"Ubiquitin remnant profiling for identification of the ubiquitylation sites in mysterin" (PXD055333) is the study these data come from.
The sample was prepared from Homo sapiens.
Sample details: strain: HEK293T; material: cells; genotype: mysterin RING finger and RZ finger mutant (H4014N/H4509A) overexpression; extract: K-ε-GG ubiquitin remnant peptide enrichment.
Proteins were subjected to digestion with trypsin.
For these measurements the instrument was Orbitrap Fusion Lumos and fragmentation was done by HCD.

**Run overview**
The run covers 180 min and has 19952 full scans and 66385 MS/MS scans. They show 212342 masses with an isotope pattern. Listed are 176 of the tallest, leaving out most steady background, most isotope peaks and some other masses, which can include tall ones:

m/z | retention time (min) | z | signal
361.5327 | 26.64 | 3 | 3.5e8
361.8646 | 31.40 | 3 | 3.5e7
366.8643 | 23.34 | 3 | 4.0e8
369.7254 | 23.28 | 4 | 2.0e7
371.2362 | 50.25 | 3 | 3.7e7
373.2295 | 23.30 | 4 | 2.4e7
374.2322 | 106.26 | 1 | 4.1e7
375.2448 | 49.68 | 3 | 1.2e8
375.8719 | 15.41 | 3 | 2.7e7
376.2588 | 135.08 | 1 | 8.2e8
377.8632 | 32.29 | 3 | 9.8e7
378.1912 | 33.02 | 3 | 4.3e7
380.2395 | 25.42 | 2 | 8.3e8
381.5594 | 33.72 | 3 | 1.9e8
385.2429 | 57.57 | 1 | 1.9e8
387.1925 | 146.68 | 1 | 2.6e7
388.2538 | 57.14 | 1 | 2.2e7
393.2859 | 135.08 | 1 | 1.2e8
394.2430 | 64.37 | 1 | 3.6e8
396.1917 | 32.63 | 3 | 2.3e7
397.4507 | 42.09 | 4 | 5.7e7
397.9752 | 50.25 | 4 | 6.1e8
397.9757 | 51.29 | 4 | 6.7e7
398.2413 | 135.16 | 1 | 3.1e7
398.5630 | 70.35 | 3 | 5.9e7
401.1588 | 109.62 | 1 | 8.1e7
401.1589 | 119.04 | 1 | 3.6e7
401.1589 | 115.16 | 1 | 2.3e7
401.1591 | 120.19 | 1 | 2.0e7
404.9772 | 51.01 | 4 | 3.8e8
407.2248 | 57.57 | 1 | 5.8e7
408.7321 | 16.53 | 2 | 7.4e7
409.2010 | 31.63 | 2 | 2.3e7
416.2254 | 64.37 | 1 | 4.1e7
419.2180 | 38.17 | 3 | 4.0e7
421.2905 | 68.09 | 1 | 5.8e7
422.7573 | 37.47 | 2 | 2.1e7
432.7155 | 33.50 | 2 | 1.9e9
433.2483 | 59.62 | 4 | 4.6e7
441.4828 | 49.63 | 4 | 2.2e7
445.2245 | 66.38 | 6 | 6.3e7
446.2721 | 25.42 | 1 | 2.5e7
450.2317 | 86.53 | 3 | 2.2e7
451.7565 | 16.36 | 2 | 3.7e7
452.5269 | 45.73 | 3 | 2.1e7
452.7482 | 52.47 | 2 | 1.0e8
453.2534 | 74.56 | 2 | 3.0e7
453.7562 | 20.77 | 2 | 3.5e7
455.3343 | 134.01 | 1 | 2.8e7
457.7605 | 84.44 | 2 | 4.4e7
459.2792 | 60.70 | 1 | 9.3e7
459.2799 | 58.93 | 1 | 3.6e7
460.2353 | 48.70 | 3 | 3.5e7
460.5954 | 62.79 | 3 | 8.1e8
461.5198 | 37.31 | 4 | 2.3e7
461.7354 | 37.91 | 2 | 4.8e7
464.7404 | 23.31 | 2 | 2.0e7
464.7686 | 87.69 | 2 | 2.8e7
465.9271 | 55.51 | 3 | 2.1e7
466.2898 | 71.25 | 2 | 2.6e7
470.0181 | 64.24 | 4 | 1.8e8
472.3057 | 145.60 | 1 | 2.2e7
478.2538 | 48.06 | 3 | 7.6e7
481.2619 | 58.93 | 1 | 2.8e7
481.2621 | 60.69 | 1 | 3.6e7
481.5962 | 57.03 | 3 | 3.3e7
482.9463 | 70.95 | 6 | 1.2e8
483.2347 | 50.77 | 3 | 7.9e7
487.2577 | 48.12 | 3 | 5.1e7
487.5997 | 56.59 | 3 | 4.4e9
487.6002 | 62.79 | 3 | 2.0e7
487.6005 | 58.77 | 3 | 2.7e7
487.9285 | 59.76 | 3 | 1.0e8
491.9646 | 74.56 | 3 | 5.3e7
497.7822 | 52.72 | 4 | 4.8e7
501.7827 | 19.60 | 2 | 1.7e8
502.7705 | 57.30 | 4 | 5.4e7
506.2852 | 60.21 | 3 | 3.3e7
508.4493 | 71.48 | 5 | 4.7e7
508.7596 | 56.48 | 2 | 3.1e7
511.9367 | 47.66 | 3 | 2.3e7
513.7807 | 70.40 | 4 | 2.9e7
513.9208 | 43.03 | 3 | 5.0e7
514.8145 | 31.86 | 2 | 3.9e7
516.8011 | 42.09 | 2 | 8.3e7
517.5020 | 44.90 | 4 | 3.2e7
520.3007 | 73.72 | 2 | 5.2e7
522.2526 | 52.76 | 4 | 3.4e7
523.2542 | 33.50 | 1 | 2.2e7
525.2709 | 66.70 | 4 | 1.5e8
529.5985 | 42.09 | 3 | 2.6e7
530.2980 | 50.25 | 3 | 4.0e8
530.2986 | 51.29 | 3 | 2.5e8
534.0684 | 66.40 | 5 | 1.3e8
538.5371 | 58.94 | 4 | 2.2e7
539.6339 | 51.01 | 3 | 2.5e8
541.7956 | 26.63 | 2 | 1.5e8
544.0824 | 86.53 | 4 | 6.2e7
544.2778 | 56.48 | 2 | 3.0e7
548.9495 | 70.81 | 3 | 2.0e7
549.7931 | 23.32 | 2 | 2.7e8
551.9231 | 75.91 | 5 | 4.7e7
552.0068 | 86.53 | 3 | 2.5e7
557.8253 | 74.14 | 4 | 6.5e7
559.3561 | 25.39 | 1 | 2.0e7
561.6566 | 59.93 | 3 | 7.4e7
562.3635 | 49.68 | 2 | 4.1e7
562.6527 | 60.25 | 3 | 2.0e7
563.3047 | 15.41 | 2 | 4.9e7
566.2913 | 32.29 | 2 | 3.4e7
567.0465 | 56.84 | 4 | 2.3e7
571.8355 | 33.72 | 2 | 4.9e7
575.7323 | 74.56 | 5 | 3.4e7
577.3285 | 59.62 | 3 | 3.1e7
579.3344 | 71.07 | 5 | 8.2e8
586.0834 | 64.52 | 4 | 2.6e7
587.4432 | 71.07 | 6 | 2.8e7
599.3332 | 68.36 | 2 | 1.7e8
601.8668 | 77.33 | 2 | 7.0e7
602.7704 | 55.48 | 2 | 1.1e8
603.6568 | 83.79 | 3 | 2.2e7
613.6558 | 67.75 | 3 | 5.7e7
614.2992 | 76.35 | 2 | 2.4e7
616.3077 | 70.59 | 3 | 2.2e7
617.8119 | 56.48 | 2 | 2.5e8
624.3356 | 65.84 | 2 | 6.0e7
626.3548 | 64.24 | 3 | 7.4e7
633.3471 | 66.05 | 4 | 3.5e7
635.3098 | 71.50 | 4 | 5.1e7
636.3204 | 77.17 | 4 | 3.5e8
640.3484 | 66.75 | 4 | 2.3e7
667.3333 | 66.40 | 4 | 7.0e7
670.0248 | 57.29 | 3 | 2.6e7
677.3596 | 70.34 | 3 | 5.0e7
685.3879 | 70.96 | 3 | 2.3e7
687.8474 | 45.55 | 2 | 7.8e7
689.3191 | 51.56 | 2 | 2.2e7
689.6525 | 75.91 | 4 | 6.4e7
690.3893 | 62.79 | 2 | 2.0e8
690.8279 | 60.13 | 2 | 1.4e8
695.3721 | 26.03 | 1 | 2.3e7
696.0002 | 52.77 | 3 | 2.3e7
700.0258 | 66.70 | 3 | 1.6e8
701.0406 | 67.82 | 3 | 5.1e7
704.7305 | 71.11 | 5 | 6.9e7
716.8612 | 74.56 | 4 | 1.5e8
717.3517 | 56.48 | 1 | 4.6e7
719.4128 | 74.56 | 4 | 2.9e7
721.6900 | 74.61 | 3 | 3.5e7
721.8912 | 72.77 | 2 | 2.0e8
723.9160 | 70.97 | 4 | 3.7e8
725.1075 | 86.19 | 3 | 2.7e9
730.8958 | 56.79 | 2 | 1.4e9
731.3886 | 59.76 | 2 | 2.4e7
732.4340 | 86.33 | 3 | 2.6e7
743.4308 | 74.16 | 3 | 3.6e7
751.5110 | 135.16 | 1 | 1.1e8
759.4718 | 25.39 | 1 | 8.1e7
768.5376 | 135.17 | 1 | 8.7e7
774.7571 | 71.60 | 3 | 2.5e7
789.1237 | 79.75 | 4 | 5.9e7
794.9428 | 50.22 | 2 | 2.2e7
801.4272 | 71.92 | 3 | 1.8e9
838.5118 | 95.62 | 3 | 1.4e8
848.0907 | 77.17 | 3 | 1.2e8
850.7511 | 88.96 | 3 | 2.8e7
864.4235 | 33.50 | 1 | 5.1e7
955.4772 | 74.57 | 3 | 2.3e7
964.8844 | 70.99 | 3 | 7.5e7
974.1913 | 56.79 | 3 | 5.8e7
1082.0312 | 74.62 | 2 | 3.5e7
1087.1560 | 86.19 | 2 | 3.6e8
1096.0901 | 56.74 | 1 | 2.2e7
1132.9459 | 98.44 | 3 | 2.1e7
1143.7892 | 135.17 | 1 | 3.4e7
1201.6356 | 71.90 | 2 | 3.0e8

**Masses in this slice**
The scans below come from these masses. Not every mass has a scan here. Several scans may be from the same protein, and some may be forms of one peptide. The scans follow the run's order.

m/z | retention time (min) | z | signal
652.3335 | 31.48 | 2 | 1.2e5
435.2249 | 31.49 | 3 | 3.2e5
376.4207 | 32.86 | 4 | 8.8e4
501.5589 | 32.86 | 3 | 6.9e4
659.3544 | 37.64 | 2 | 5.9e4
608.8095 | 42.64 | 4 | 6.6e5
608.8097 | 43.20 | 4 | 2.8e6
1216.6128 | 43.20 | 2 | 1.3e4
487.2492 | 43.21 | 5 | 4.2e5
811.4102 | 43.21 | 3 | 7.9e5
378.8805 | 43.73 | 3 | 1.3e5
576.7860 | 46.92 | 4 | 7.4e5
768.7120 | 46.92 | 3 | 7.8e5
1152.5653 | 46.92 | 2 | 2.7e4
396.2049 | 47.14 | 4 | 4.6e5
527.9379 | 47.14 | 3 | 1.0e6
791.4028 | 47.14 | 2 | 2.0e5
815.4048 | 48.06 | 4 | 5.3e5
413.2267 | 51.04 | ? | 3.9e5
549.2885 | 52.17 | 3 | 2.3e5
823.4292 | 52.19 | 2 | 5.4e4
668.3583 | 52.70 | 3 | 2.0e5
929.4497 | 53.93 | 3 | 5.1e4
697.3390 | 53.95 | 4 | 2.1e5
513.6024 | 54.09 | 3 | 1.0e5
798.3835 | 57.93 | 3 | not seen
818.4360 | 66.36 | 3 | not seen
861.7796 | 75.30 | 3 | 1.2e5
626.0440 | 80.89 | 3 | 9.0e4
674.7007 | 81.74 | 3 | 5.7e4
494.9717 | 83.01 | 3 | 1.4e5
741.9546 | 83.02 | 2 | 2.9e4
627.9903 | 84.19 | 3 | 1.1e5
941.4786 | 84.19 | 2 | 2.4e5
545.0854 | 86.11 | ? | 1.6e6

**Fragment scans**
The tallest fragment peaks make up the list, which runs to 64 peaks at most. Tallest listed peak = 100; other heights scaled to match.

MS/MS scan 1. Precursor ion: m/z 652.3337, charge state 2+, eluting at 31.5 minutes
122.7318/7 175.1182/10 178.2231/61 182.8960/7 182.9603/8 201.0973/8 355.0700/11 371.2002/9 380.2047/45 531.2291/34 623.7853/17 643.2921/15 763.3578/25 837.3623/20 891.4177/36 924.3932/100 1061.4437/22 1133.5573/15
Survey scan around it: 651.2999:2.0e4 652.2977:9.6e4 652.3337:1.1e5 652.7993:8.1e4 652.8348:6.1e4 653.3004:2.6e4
Fragment annotation: 891.4177 [y8] | 763.3578 [y7] | 1133.5573 [y9] | 175.1182 [y1]
Possible peptides: {"AVK[+114.0429]QGESEVSR": "90%"}

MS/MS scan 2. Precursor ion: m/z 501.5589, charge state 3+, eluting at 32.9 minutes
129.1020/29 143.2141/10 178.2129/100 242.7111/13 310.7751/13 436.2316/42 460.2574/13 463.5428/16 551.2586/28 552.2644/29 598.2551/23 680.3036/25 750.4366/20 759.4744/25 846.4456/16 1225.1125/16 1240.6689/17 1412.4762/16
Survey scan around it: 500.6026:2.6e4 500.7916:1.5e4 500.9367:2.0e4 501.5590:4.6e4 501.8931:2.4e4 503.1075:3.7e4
Fragment annotation: 436.2316 [y4] | 551.2586 [y5] | 680.3036 [y6]
Possible peptides: {"SDSHGPK[+114.0429]EDGGFR": "90%"}

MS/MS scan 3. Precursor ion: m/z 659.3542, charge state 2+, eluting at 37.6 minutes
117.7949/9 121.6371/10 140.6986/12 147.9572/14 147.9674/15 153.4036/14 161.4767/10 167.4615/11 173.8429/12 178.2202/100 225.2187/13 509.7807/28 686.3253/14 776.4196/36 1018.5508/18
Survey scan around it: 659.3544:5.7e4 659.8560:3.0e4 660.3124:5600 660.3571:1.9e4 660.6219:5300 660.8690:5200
Fragment annotation: 776.4196 [y7] | 509.7807 [y8²⁺] | 1018.5508 [y8]
Possible peptides: {"EAVK[+114.0429]EIQTSAK": "60%", "something unlisted": "40%"}

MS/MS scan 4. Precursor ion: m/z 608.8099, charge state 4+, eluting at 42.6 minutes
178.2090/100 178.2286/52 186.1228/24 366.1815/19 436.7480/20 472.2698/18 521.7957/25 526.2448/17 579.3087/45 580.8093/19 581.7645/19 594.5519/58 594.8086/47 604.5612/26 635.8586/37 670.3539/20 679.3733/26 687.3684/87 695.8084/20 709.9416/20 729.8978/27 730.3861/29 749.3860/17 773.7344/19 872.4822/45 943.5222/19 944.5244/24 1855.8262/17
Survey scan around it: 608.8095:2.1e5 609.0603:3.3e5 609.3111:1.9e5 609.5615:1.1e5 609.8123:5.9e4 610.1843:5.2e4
Fragment annotation: 687.3684 [y6] | 872.4822 [y8] | 579.3087 [y11²⁺] | 635.8586 [y12²⁺] | 729.8978 [y14²⁺] | 679.3733 [y13²⁺] | 604.5612 [parent-NH3⁴⁺] | 521.7957 [y10²⁺] | 186.1228 [GK internal] | 436.7480 [y8²⁺] | 695.8084 [b11²⁺] | 670.3539 [y6-NH3] | 581.7645 [b9²⁺] | 943.5222 [y9] | 472.2698 [y9²⁺]
Possible peptides: {"KESK[+114.0429]EEETSIDVAGKPNEVTK": "55%", "K[+114.0429]ESKEEETSIDVAGKPNEVTK": "35%"}

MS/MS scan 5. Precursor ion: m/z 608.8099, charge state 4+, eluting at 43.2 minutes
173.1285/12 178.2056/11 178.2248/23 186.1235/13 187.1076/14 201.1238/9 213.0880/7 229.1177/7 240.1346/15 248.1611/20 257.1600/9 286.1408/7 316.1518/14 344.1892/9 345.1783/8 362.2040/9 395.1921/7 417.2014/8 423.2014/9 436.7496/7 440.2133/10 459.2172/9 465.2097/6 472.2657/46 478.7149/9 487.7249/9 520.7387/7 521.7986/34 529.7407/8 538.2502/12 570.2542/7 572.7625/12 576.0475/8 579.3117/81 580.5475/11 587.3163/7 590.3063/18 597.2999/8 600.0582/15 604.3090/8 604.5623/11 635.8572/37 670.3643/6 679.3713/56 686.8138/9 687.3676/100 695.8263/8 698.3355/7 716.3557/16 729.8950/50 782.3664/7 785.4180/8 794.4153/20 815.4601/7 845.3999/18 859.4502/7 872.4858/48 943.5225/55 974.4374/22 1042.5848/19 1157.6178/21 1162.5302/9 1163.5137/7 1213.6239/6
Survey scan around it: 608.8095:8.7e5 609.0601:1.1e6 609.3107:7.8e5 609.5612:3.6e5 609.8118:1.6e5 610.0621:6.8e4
Fragment annotation: 687.3676 [y6] | 579.3117 [y11²⁺] | 679.3713 [y13²⁺] | 943.5225 [y9] | 729.8950 [y14²⁺] | 872.4858 [y8] | 472.2657 [y9²⁺] | 635.8572 [y12²⁺] | 521.7986 [y10²⁺] | 974.4374 [b7] | 1157.6178 [y11] | 248.1611 [y2] | 794.4153 [y15²⁺] | 1042.5848 [y10] | 845.3999 [b6] | 716.3557 [b5] | 240.1346 [b2-H2O] | 316.1518 [SID internal] | 186.1235 [GK internal] | 572.7625 [b9-H2O²⁺] | 538.2502 [b8²⁺] | 173.1285 [SI-CO internal] | 604.5623 [parent-H2O⁴⁺ isotope] | 440.2133 [PNEV internal] | 423.2014 [b6²⁺] | 686.8138 [b11-H2O²⁺] | 459.2172 [ESK[+114.0429] internal] | 478.7149 [b7-H2O²⁺] | 1162.5302 [b9] | 257.1600 [AGK internal] | 487.7249 [b7²⁺] | 344.1892 [y6²⁺] | 201.1238 [SI internal] | 345.1783 [b3] | 529.7407 [b8-NH3²⁺] | 604.3090 [parent-H2O⁴⁺] | 785.4180 [y15-H2O²⁺] | 695.8263 [b11²⁺] | 417.2014 [TSID internal] | 436.7496 [y8²⁺] | 286.1408 [DVA internal] | 815.4601 [y7] | 587.3163 [b4] | 229.1177 [ID internal] | 670.3643 [y13-H2O²⁺]
Possible peptides: {"KESK[+114.0429]EEETSIDVAGKPNEVTK": "90%", "K[+114.0429]ESKEEETSIDVAGKPNEVTK": "5%"}

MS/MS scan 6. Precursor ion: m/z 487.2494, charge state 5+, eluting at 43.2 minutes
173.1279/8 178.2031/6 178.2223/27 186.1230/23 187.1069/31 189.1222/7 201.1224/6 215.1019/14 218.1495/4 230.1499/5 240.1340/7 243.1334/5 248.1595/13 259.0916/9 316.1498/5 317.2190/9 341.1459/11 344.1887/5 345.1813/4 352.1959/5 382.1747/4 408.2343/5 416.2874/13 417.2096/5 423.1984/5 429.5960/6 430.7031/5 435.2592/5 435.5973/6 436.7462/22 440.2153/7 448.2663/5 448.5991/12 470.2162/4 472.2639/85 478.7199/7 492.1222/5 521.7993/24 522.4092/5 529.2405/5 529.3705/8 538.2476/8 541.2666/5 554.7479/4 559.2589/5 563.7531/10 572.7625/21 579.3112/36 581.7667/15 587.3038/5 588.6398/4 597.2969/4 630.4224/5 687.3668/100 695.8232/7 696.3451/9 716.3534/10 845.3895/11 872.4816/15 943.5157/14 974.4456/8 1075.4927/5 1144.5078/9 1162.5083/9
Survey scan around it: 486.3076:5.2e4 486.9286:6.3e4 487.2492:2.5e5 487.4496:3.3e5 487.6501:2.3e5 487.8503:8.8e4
The same neutral mass as scan 5, in a different charge state and at about the same time. Recurring here: scan 5's y6, y6²⁺, y8, y8²⁺, y9, y9²⁺, y10²⁺ and y11²⁺.
Fragment annotation: 687.3668 [y6] | 472.2639 [y9²⁺] | 579.3112 [y11²⁺] | 187.1069 [DV-CO internal] | 521.7993 [y10²⁺] | 186.1230 [GK internal] | 436.7462 [y8²⁺] | 572.7625 [b9-H2O²⁺] | 581.7667 [b9²⁺] | 872.4816 [y8] | 215.1019 [DV internal] | 943.5157 [y9] | 248.1595 [y2] | 341.1459 [PNE internal] | 845.3895 [b6] | 716.3534 [b5] | 1162.5083 [b9] | 1144.5078 [b9-H2O] | 259.0916 [EE internal] | 173.1279 [SI-CO internal] | 538.2476 [b8²⁺] | 974.4456 [b7] | 240.1340 [b2-H2O] | 440.2153 [PNEV internal] | 695.8232 [b11²⁺] | 478.7199 [b7-H2O²⁺] | 201.1224 [SI internal] | 344.1887 [y6²⁺] | 423.1984 [b6²⁺] | 230.1499 [a2] | 529.2405 [b8-H2O²⁺] | 587.3038 [b4] | 316.1498 [SID internal] | 1075.4927 [b8] | 408.2343 [y7²⁺] | 345.1813 [b3]
Possible peptides: {"KESK[+114.0429]EEETSIDVAGKPNEVTK": "80%", "K[+114.0429]ESKEEETSIDVAGKPNEVTK": "15%"}

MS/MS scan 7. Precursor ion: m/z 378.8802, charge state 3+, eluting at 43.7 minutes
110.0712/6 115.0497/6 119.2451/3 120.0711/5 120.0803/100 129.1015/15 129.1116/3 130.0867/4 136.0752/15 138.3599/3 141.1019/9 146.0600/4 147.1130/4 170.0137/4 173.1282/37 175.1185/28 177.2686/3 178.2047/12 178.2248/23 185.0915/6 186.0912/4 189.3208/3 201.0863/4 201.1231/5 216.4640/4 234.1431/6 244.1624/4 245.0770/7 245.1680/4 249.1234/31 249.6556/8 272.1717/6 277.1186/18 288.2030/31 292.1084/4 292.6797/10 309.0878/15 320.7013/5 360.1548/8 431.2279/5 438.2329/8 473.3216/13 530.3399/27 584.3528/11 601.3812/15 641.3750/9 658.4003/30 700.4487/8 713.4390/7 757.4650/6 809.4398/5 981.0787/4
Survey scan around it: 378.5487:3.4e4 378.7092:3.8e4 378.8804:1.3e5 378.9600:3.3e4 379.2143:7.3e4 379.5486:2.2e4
Fragment annotation: 120.0803 [immonium F] | 173.1282 [TV-CO internal] | 249.1234 [a2] | 288.2030 [y2] | 658.4003 [y4] | 175.1185 [y1] | 530.3399 [y3] | 277.1186 [b2] | 641.3750 [y4-NH3] | 360.1548 [b3-H2O] | 757.4650 [y5] | 201.1231 [TV internal]
Possible peptides: {"FETVQK[+114.0429]LR": "99%"}

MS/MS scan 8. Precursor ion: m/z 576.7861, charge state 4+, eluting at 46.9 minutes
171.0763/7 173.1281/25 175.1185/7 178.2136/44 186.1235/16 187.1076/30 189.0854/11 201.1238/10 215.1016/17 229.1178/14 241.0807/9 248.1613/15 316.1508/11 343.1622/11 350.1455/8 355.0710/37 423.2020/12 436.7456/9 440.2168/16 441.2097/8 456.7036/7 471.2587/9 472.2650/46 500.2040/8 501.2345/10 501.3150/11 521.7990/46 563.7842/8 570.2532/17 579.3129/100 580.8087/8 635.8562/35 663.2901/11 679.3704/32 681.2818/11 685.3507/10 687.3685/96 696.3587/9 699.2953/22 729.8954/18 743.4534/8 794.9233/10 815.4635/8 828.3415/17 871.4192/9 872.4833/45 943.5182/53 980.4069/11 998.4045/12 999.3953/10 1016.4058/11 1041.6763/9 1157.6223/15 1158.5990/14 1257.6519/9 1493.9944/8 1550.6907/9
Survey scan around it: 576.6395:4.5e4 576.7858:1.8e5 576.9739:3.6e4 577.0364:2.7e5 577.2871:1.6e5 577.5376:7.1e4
Compared with scan 5, the neutral mass is about 128.10 Da lighter. The peaks in common include that scan's y9, y9²⁺, y10²⁺, y11, y11²⁺, y12²⁺, y13²⁺ and y14²⁺.
Fragment annotation: 579.3129 [y11²⁺] | 687.3685 [y6] | 943.5182 [y9] | 472.2650 [y9²⁺] | 521.7990 [y10²⁺] | 872.4833 [y8] | 635.8562 [y12²⁺] | 679.3704 [y13²⁺] | 187.1076 [DV-CO internal] | 173.1281 [SI-CO internal] | 699.2953 [b5-H2O] | 729.8954 [y14²⁺] | 570.2532 [b4-H2O] | 215.1016 [DV internal] | 828.3415 [b6-H2O] | 186.1235 [GK internal] | 440.2168 [PNEV internal] | 248.1613 [y2] | 1157.6223 [y11] | 229.1178 [ID internal] | 189.0854 [a2] | 343.1622 [NEV internal] | 316.1508 [SID internal] | 501.2345 [K[+114.0429]EE internal] | 201.1238 [SI internal] | 436.7456 [y8²⁺] | 815.4635 [y7] | 441.2097 [b3-H2O]
Possible peptides: {"ESK[+114.0429]EEETSIDVAGKPNEVTK": "99%"}

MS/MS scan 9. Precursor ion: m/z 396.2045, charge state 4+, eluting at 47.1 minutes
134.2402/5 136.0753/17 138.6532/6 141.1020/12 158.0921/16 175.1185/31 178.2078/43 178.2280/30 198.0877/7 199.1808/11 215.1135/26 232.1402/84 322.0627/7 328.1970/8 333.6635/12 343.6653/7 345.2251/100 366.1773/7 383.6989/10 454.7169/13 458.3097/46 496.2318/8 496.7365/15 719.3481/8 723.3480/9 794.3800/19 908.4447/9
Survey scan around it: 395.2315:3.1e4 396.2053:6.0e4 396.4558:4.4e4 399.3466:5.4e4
Fragment annotation: 345.2251 [y3] | 232.1402 [y2] | 458.3097 [y4] | 175.1185 [y1] | 215.1135 [y2-NH3] | 794.3800 [b6] | 158.0921 [y1-NH3] | 454.7169 [b7²⁺] | 723.3480 [b5] | 328.1970 [y3-NH3] | 496.2318 [b8-H2O²⁺] | 366.1773 [DLH internal]
Possible peptides: {"K[+114.0429]DLHDANTDLIGR": "99%"}

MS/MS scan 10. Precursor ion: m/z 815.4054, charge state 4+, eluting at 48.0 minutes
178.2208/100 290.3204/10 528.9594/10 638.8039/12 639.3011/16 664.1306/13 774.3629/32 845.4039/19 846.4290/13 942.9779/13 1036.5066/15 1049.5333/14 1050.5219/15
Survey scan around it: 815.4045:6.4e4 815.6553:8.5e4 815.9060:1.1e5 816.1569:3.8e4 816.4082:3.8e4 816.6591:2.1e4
Fragment annotation: 774.3629 [y7] | 845.4039 [y8] | 639.3011 [b11²⁺ isotope] | 1049.5333 [y19²⁺] | 638.8039 [b11²⁺]
Possible peptides: {"KESKEEETSIDVAGKPNEVTK[+114.0429]AAESPDQK": "40%", "KESKEEETSIDVAGK[+114.0429]PNEVTKAAESPDQK": "15%", "something unlisted": "45%"}

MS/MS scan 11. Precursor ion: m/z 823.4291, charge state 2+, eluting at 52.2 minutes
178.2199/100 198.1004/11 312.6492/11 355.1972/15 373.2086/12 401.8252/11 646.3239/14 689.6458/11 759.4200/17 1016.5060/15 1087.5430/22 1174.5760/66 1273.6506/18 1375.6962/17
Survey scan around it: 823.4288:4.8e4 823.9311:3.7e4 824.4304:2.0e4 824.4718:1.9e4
Fragment annotation: 1174.5760 [y9] | 1087.5430 [y8] | 1273.6506 [y10] | 355.1972 [b4-H2O] | 1016.5060 [y7] | 646.3239 [y4] | 373.2086 [b4]
Possible peptides: {"GTITVSAQELK[+114.0429]DNR": "90%"}

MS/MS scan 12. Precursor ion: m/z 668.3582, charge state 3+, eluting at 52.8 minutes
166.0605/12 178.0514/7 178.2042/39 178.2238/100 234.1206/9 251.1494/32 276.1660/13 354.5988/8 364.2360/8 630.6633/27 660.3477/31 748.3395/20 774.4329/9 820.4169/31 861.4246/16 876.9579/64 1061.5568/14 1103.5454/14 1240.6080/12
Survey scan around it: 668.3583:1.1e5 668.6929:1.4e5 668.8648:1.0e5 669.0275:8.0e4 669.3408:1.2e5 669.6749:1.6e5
Fragment annotation: 876.9579 [y15²⁺] | 251.1494 [b2] | 820.4169 [y14²⁺] | 630.6633 [y16³⁺] | 748.3395 [y7] | 861.4246 [y8] | 1103.5454 [y9] | 1240.6080 [y10] | 364.2360 [b3]
Possible peptides: {"IHLAQSLHK[+114.0429]LSTAC[+57.0215]PGR": "90%"}

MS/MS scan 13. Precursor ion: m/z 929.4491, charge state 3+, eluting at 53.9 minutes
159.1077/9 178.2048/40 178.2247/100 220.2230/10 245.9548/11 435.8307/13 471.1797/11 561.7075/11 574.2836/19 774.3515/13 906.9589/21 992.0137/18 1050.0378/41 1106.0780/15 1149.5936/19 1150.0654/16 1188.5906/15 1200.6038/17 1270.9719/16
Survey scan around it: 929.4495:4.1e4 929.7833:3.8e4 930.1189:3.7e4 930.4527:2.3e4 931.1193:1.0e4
Fragment annotation: 906.9589 [y16²⁺] | 1149.5936 [y21²⁺] | 574.2836 [y5] | 992.0137 [y18²⁺] | 1106.0780 [y20²⁺] | 1188.5906 [y10] | 471.1797 [b4-H2O]
Possible peptides: {"EEETSIDVAGKPNEVTK[+114.0429]AAESPDQK": "85%", "something unlisted": "15%"}

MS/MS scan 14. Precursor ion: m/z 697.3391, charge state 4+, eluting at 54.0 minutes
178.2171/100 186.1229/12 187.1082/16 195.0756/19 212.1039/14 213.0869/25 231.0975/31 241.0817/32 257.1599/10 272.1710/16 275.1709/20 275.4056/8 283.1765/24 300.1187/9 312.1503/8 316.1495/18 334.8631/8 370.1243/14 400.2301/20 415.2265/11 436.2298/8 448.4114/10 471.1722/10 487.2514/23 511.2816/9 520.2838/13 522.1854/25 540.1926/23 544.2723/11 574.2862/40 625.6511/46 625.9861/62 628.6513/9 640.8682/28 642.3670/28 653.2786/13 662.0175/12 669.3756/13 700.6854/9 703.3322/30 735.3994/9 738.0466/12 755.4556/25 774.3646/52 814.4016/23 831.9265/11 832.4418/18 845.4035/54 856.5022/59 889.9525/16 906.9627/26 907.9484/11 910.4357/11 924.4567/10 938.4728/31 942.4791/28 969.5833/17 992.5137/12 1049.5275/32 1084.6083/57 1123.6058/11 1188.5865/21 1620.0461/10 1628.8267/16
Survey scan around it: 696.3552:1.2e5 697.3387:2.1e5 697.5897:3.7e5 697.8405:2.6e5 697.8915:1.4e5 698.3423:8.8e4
Same neutral mass as scan 13, in a different charge state and at about the same time. Shared peaks include scan 13's y5, y10 and y16²⁺.
Fragment annotation: 845.4035 [y8] | 774.3646 [y7] | 574.2862 [y5] | 241.0817 [b2-H2O] | 1049.5275 [y19²⁺] | 231.0975 [a2] | 703.3322 [y6] | 942.4791 [y17²⁺] | 906.9627 [y16²⁺] | 283.1765 [GKP internal] | 814.4016 [y14²⁺] | 487.2514 [y4] | 1188.5865 [y10] | 275.1709 [y2] | 316.1495 [SID internal] | 370.1243 [b3-H2O] | 544.2723 [y9²⁺] | 257.1599 [y2-H2O] | 471.1722 [b4-H2O] | 628.6513 [y17³⁺] | 300.1187 [SPD internal]
Possible peptides: {"EEETSIDVAGKPNEVTK[+114.0429]AAESPDQK": "99%"}

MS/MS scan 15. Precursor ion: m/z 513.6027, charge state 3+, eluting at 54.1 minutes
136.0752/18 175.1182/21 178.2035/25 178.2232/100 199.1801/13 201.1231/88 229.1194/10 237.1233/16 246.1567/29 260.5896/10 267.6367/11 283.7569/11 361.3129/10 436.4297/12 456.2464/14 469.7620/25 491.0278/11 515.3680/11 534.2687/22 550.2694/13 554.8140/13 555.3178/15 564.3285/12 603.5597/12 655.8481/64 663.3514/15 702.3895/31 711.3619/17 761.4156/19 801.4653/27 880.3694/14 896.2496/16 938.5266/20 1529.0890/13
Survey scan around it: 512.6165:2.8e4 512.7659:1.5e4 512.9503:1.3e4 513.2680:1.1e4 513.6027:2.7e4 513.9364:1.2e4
Fragment annotation: 201.1231 [a2] | 655.8481 [y11²⁺] | 702.3895 [y5] | 246.1567 [y2] | 801.4653 [y6] | 469.7620 [y7²⁺] | 175.1182 [y1] | 938.5266 [y7] | 555.3178 [y9²⁺ isotope] | 554.8140 [y9²⁺] | 229.1194 [b2]
Possible peptides: {"DLSDGIHVVK[+114.0429]DAR": "99%"}

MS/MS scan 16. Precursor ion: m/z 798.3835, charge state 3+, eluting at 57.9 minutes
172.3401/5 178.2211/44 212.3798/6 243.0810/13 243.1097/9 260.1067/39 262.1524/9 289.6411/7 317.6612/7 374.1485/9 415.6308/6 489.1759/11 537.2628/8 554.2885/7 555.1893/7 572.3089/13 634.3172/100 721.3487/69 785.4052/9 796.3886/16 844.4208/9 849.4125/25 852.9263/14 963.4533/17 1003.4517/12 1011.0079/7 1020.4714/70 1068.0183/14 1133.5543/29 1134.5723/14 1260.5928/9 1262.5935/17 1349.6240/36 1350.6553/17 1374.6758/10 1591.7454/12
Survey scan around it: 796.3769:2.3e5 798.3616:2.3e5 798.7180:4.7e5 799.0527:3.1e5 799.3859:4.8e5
Fragment annotation: 634.3172 [y6] | 1020.4714 [y10] | 721.3487 [y7] | 260.1067 [b2] | 1349.6240 [y13] | 1133.5543 [y11] | 849.4125 [y8] | 1262.5935 [y12] | 963.4533 [y9] | 796.3886 [y14²⁺] | 852.9263 [y15²⁺] | 243.0810 [b2-NH3] | 1591.7454 [y14] | 1003.4517 [y10-NH3] | 489.1759 [b4] | 262.1524 [y2] | 1260.5928 [b10] | 844.4208 [y15-NH3²⁺] | 243.1097 [QN internal] | 374.1485 [b3] | 537.2628 [y5] | 317.6612 [y6²⁺]
Possible peptides: {"MQNDSILK[+114.0429]SELGNQSPSTSSR": "99%"}

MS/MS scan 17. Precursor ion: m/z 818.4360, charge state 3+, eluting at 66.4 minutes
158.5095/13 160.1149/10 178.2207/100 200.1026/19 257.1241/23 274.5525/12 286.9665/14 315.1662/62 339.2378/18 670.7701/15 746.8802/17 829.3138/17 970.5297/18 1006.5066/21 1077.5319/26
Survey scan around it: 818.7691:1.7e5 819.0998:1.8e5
Fragment annotation: 315.1662 [y3] | 257.1241 [b3] | 200.1026 [b2] | 970.5297 [b18²⁺]
Possible peptides: {"AQGWAPLK[+114.0429]PLPPSAKDPAQAPQA": "40%", "AQGWAPLKPLPPSAK[+114.0429]DPAQAPQA": "20%", "something unlisted": "40%"}

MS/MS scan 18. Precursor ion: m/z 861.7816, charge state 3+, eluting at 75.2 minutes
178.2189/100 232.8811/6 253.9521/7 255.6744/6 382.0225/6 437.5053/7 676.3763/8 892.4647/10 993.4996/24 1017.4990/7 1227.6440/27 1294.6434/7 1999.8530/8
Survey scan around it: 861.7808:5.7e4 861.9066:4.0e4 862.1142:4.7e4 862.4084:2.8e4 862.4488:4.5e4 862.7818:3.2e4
Fragment annotation: 993.4996 [y9] | 892.4647 [y8] | 676.3763 [y6] | 1294.6434 [y12]
Possible peptides: {"K[+114.0429]TTKESLAQTSSTITESLMGISR": "30%", "KTTK[+114.0429]ESLAQTSSTITESLMGISR": "30%", "something unlisted": "40%"}

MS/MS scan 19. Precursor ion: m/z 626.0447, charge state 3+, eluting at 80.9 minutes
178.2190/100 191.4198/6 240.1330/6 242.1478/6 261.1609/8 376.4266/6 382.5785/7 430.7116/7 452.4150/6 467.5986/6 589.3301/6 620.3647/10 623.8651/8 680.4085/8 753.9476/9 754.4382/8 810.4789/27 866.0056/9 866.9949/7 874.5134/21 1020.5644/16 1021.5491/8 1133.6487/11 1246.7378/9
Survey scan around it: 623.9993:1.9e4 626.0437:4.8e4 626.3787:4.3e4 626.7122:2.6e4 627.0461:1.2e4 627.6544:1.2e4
Fragment annotation: 810.4789 [y13²⁺] | 874.5134 [y14²⁺] | 1020.5644 [y8] | 1133.6487 [y9] | 620.3647 [parent-NH3³⁺] | 753.9476 [y12²⁺] | 1246.7378 [y10] | 866.0056 [y14-NH3²⁺] | 261.1609 [IF internal] | 680.4085 [y11²⁺] | 623.8651 [y10²⁺] | 240.1330 [b2-NH3] | 589.3301 [y5] | 242.1478 [QI internal]
Possible peptides: {"KQIFILLFQRLQNSK": "99%"}

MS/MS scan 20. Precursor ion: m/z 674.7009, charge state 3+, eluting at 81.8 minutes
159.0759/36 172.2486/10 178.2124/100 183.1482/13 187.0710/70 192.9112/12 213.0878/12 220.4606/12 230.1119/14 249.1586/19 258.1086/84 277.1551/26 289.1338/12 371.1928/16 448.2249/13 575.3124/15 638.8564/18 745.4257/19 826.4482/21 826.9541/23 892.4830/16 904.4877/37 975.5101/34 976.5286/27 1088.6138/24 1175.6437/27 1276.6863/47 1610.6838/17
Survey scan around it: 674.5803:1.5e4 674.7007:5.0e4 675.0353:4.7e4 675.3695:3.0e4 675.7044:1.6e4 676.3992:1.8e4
Fragment annotation: 258.1086 [b3] | 187.0710 [b2] | 1276.6863 [y11] | 904.4877 [y7] | 159.0759 [a2] | 975.5101 [y8] | 1175.6437 [y10] | 277.1551 [IY internal] | 1088.6138 [y9] | 826.9541 [y14²⁺ isotope] | 826.4482 [y14²⁺] | 249.1586 [IY-CO internal] | 638.8564 [y11²⁺] | 371.1928 [b4] | 575.3124 [y5] | 230.1119 [a3]
Possible peptides: {"DAAIYLVTSLASK[+114.0429]AQTQK": "99%"}

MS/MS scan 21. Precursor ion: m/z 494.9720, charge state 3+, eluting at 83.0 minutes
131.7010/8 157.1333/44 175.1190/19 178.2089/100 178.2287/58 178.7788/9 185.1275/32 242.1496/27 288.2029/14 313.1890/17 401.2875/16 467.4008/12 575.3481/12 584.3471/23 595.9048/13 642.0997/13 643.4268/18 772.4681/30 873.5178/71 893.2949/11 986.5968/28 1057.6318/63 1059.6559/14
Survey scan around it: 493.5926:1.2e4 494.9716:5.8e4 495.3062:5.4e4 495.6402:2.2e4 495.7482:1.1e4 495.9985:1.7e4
Fragment annotation: 873.5178 [y6] | 1057.6318 [y8] | 157.1333 [a2] | 185.1275 [b2] | 772.4681 [y5] | 986.5968 [y7] | 242.1496 [LQ internal] | 584.3471 [y9-H2O²⁺] | 175.1190 [y1] | 643.4268 [y4] | 313.1890 [ALQ internal] | 401.2875 [y3] | 288.2029 [y2]
Possible peptides: {"LALQALTEK[+114.0429]LLR": "99%"}

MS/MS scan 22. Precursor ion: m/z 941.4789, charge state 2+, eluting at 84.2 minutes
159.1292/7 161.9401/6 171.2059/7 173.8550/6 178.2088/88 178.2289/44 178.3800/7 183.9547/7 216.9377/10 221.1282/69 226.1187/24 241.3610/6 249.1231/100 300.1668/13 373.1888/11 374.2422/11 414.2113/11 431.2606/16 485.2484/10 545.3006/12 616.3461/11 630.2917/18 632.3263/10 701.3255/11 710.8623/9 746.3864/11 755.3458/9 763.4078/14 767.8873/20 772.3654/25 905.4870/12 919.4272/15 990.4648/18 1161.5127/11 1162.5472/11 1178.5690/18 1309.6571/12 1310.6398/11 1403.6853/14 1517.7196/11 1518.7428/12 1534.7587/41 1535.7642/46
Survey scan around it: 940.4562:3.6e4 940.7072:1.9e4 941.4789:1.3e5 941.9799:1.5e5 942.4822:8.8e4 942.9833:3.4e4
Fragment annotation: 249.1231 [b2] | 221.1282 [a2] | 1535.7642 [y13 isotope] | 1534.7587 [y13] | 226.1187 [PQ internal] | 767.8873 [y13²⁺] | 630.2917 [PQFQE internal] | 431.2606 [y3] | 763.4078 [y6] | 300.1668 [GK[+114.0429] internal] | 545.3006 [y4] | 1309.6571 [y11] | 905.4870 [y8] | 616.3461 [y5] | 414.2113 [NGK[+114.0429] internal] | 1517.7196 [y13-NH3] | 373.1888 [PQF internal] | 701.3255 [PQFQEA internal] | 746.3864 [y6-NH3] | 374.2422 [y2] | 485.2484 [ANGK[+114.0429] internal]
Possible peptides: {"TFVPQFQEAAFANGK[+114.0429]L": "99%"}

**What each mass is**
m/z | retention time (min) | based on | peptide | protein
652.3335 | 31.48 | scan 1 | AVK[+114.0429]QGESEVSR | CKAP4
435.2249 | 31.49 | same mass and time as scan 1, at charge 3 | AVK[+114.0429]QGESEVSR | CKAP4
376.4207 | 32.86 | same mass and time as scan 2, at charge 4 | SDSHGPK[+114.0429]EDGGFR | CKAP4
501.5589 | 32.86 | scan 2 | SDSHGPK[+114.0429]EDGGFR | CKAP4
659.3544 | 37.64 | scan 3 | EAVK[+114.0429]EIQTSAK (uncertain) | CKAP4, if the peptide is right
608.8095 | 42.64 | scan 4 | KESK[+114.0429]EEETSIDVAGKPNEVTK (site uncertain) | SLC16A1
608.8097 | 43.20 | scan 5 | KESK[+114.0429]EEETSIDVAGKPNEVTK (site uncertain) | SLC16A1
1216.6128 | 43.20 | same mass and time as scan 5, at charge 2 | KESK[+114.0429]EEETSIDVAGKPNEVTK (site uncertain) | SLC16A1
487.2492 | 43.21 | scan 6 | KESK[+114.0429]EEETSIDVAGKPNEVTK (site uncertain) | SLC16A1
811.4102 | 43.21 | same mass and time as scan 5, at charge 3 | KESK[+114.0429]EEETSIDVAGKPNEVTK (site uncertain) | SLC16A1
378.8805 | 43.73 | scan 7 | FETVQK[+114.0429]LR | CPNE1
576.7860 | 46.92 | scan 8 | ESK[+114.0429]EEETSIDVAGKPNEVTK | SLC16A1
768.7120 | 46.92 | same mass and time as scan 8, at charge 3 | ESK[+114.0429]EEETSIDVAGKPNEVTK | SLC16A1
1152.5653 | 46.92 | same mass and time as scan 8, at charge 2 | ESK[+114.0429]EEETSIDVAGKPNEVTK | SLC16A1
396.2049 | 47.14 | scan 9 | K[+114.0429]DLHDANTDLIGR | SLC16A1
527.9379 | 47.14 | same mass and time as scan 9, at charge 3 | K[+114.0429]DLHDANTDLIGR | SLC16A1
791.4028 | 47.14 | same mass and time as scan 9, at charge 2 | K[+114.0429]DLHDANTDLIGR | SLC16A1
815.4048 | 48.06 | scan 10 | KESKEEETSIDVAGKPNEVTK[+114.0429]AAESPDQK (only a guess) | SLC16A1, if the peptide is right
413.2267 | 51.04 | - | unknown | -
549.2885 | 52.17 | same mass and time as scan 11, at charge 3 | GTITVSAQELK[+114.0429]DNR | CPNE1
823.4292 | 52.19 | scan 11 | GTITVSAQELK[+114.0429]DNR | CPNE1
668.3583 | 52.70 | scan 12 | IHLAQSLHK[+114.0429]LSTAC[+57.0215]PGR | CSE1L
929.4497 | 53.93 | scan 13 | EEETSIDVAGKPNEVTK[+114.0429]AAESPDQK | SLC16A1
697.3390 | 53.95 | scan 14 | EEETSIDVAGKPNEVTK[+114.0429]AAESPDQK | SLC16A1
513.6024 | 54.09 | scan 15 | DLSDGIHVVK[+114.0429]DAR | CKAP4
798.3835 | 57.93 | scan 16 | MQNDSILK[+114.0429]SELGNQSPSTSSR | TOR1AIP1
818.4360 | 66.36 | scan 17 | AQGWAPLK[+114.0429]PLPPSAKDPAQAPQA (only a guess) | CPNE1, if the peptide is right
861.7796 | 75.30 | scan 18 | K[+114.0429]TTKESLAQTSSTITESLMGISR (only a guess) | BNIP1, if the peptide is right
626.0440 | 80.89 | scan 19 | KQIFILLFQRLQNSK | CSE1L
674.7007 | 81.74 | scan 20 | DAAIYLVTSLASK[+114.0429]AQTQK | CSE1L
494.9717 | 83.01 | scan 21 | LALQALTEK[+114.0429]LLR | CKAP4
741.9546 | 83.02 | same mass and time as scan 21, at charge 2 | LALQALTEK[+114.0429]LLR | CKAP4
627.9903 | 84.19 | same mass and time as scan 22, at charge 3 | TFVPQFQEAAFANGK[+114.0429]L | BABAM2
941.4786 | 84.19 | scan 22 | TFVPQFQEAAFANGK[+114.0429]L | BABAM2
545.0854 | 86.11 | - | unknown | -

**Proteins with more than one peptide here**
- Scans 1, 2, 15 and 21: 4 peptides of Cytoskeleton-associated protein 4 (CKAP4, Q07065). These scans cover residues 189-199, 214-226, 347-358 and 382-394 of its 602 residues. Scan 3 may belong here too.
- Scans 4, 5, 6, 8, 9, 13 and 14: 4 peptides of Monocarboxylate transporter 1 (SLC16A1, P53985). These scans cover residues 224-236 and 459-487 of its 500 residues. Scan 10 may belong here too.
- Scans 7 and 11: 2 peptides of Copine-1 (CPNE1, Q99829). These scans cover residues 68-75 and 125-138 of its 537 residues. Scan 17 may belong here too.
- Scans 12, 19 and 20: 3 peptides of Exportin-2 (CSE1L, P55060). These scans cover residues 428-445, 768-782 and 926-942 of its 971 residues.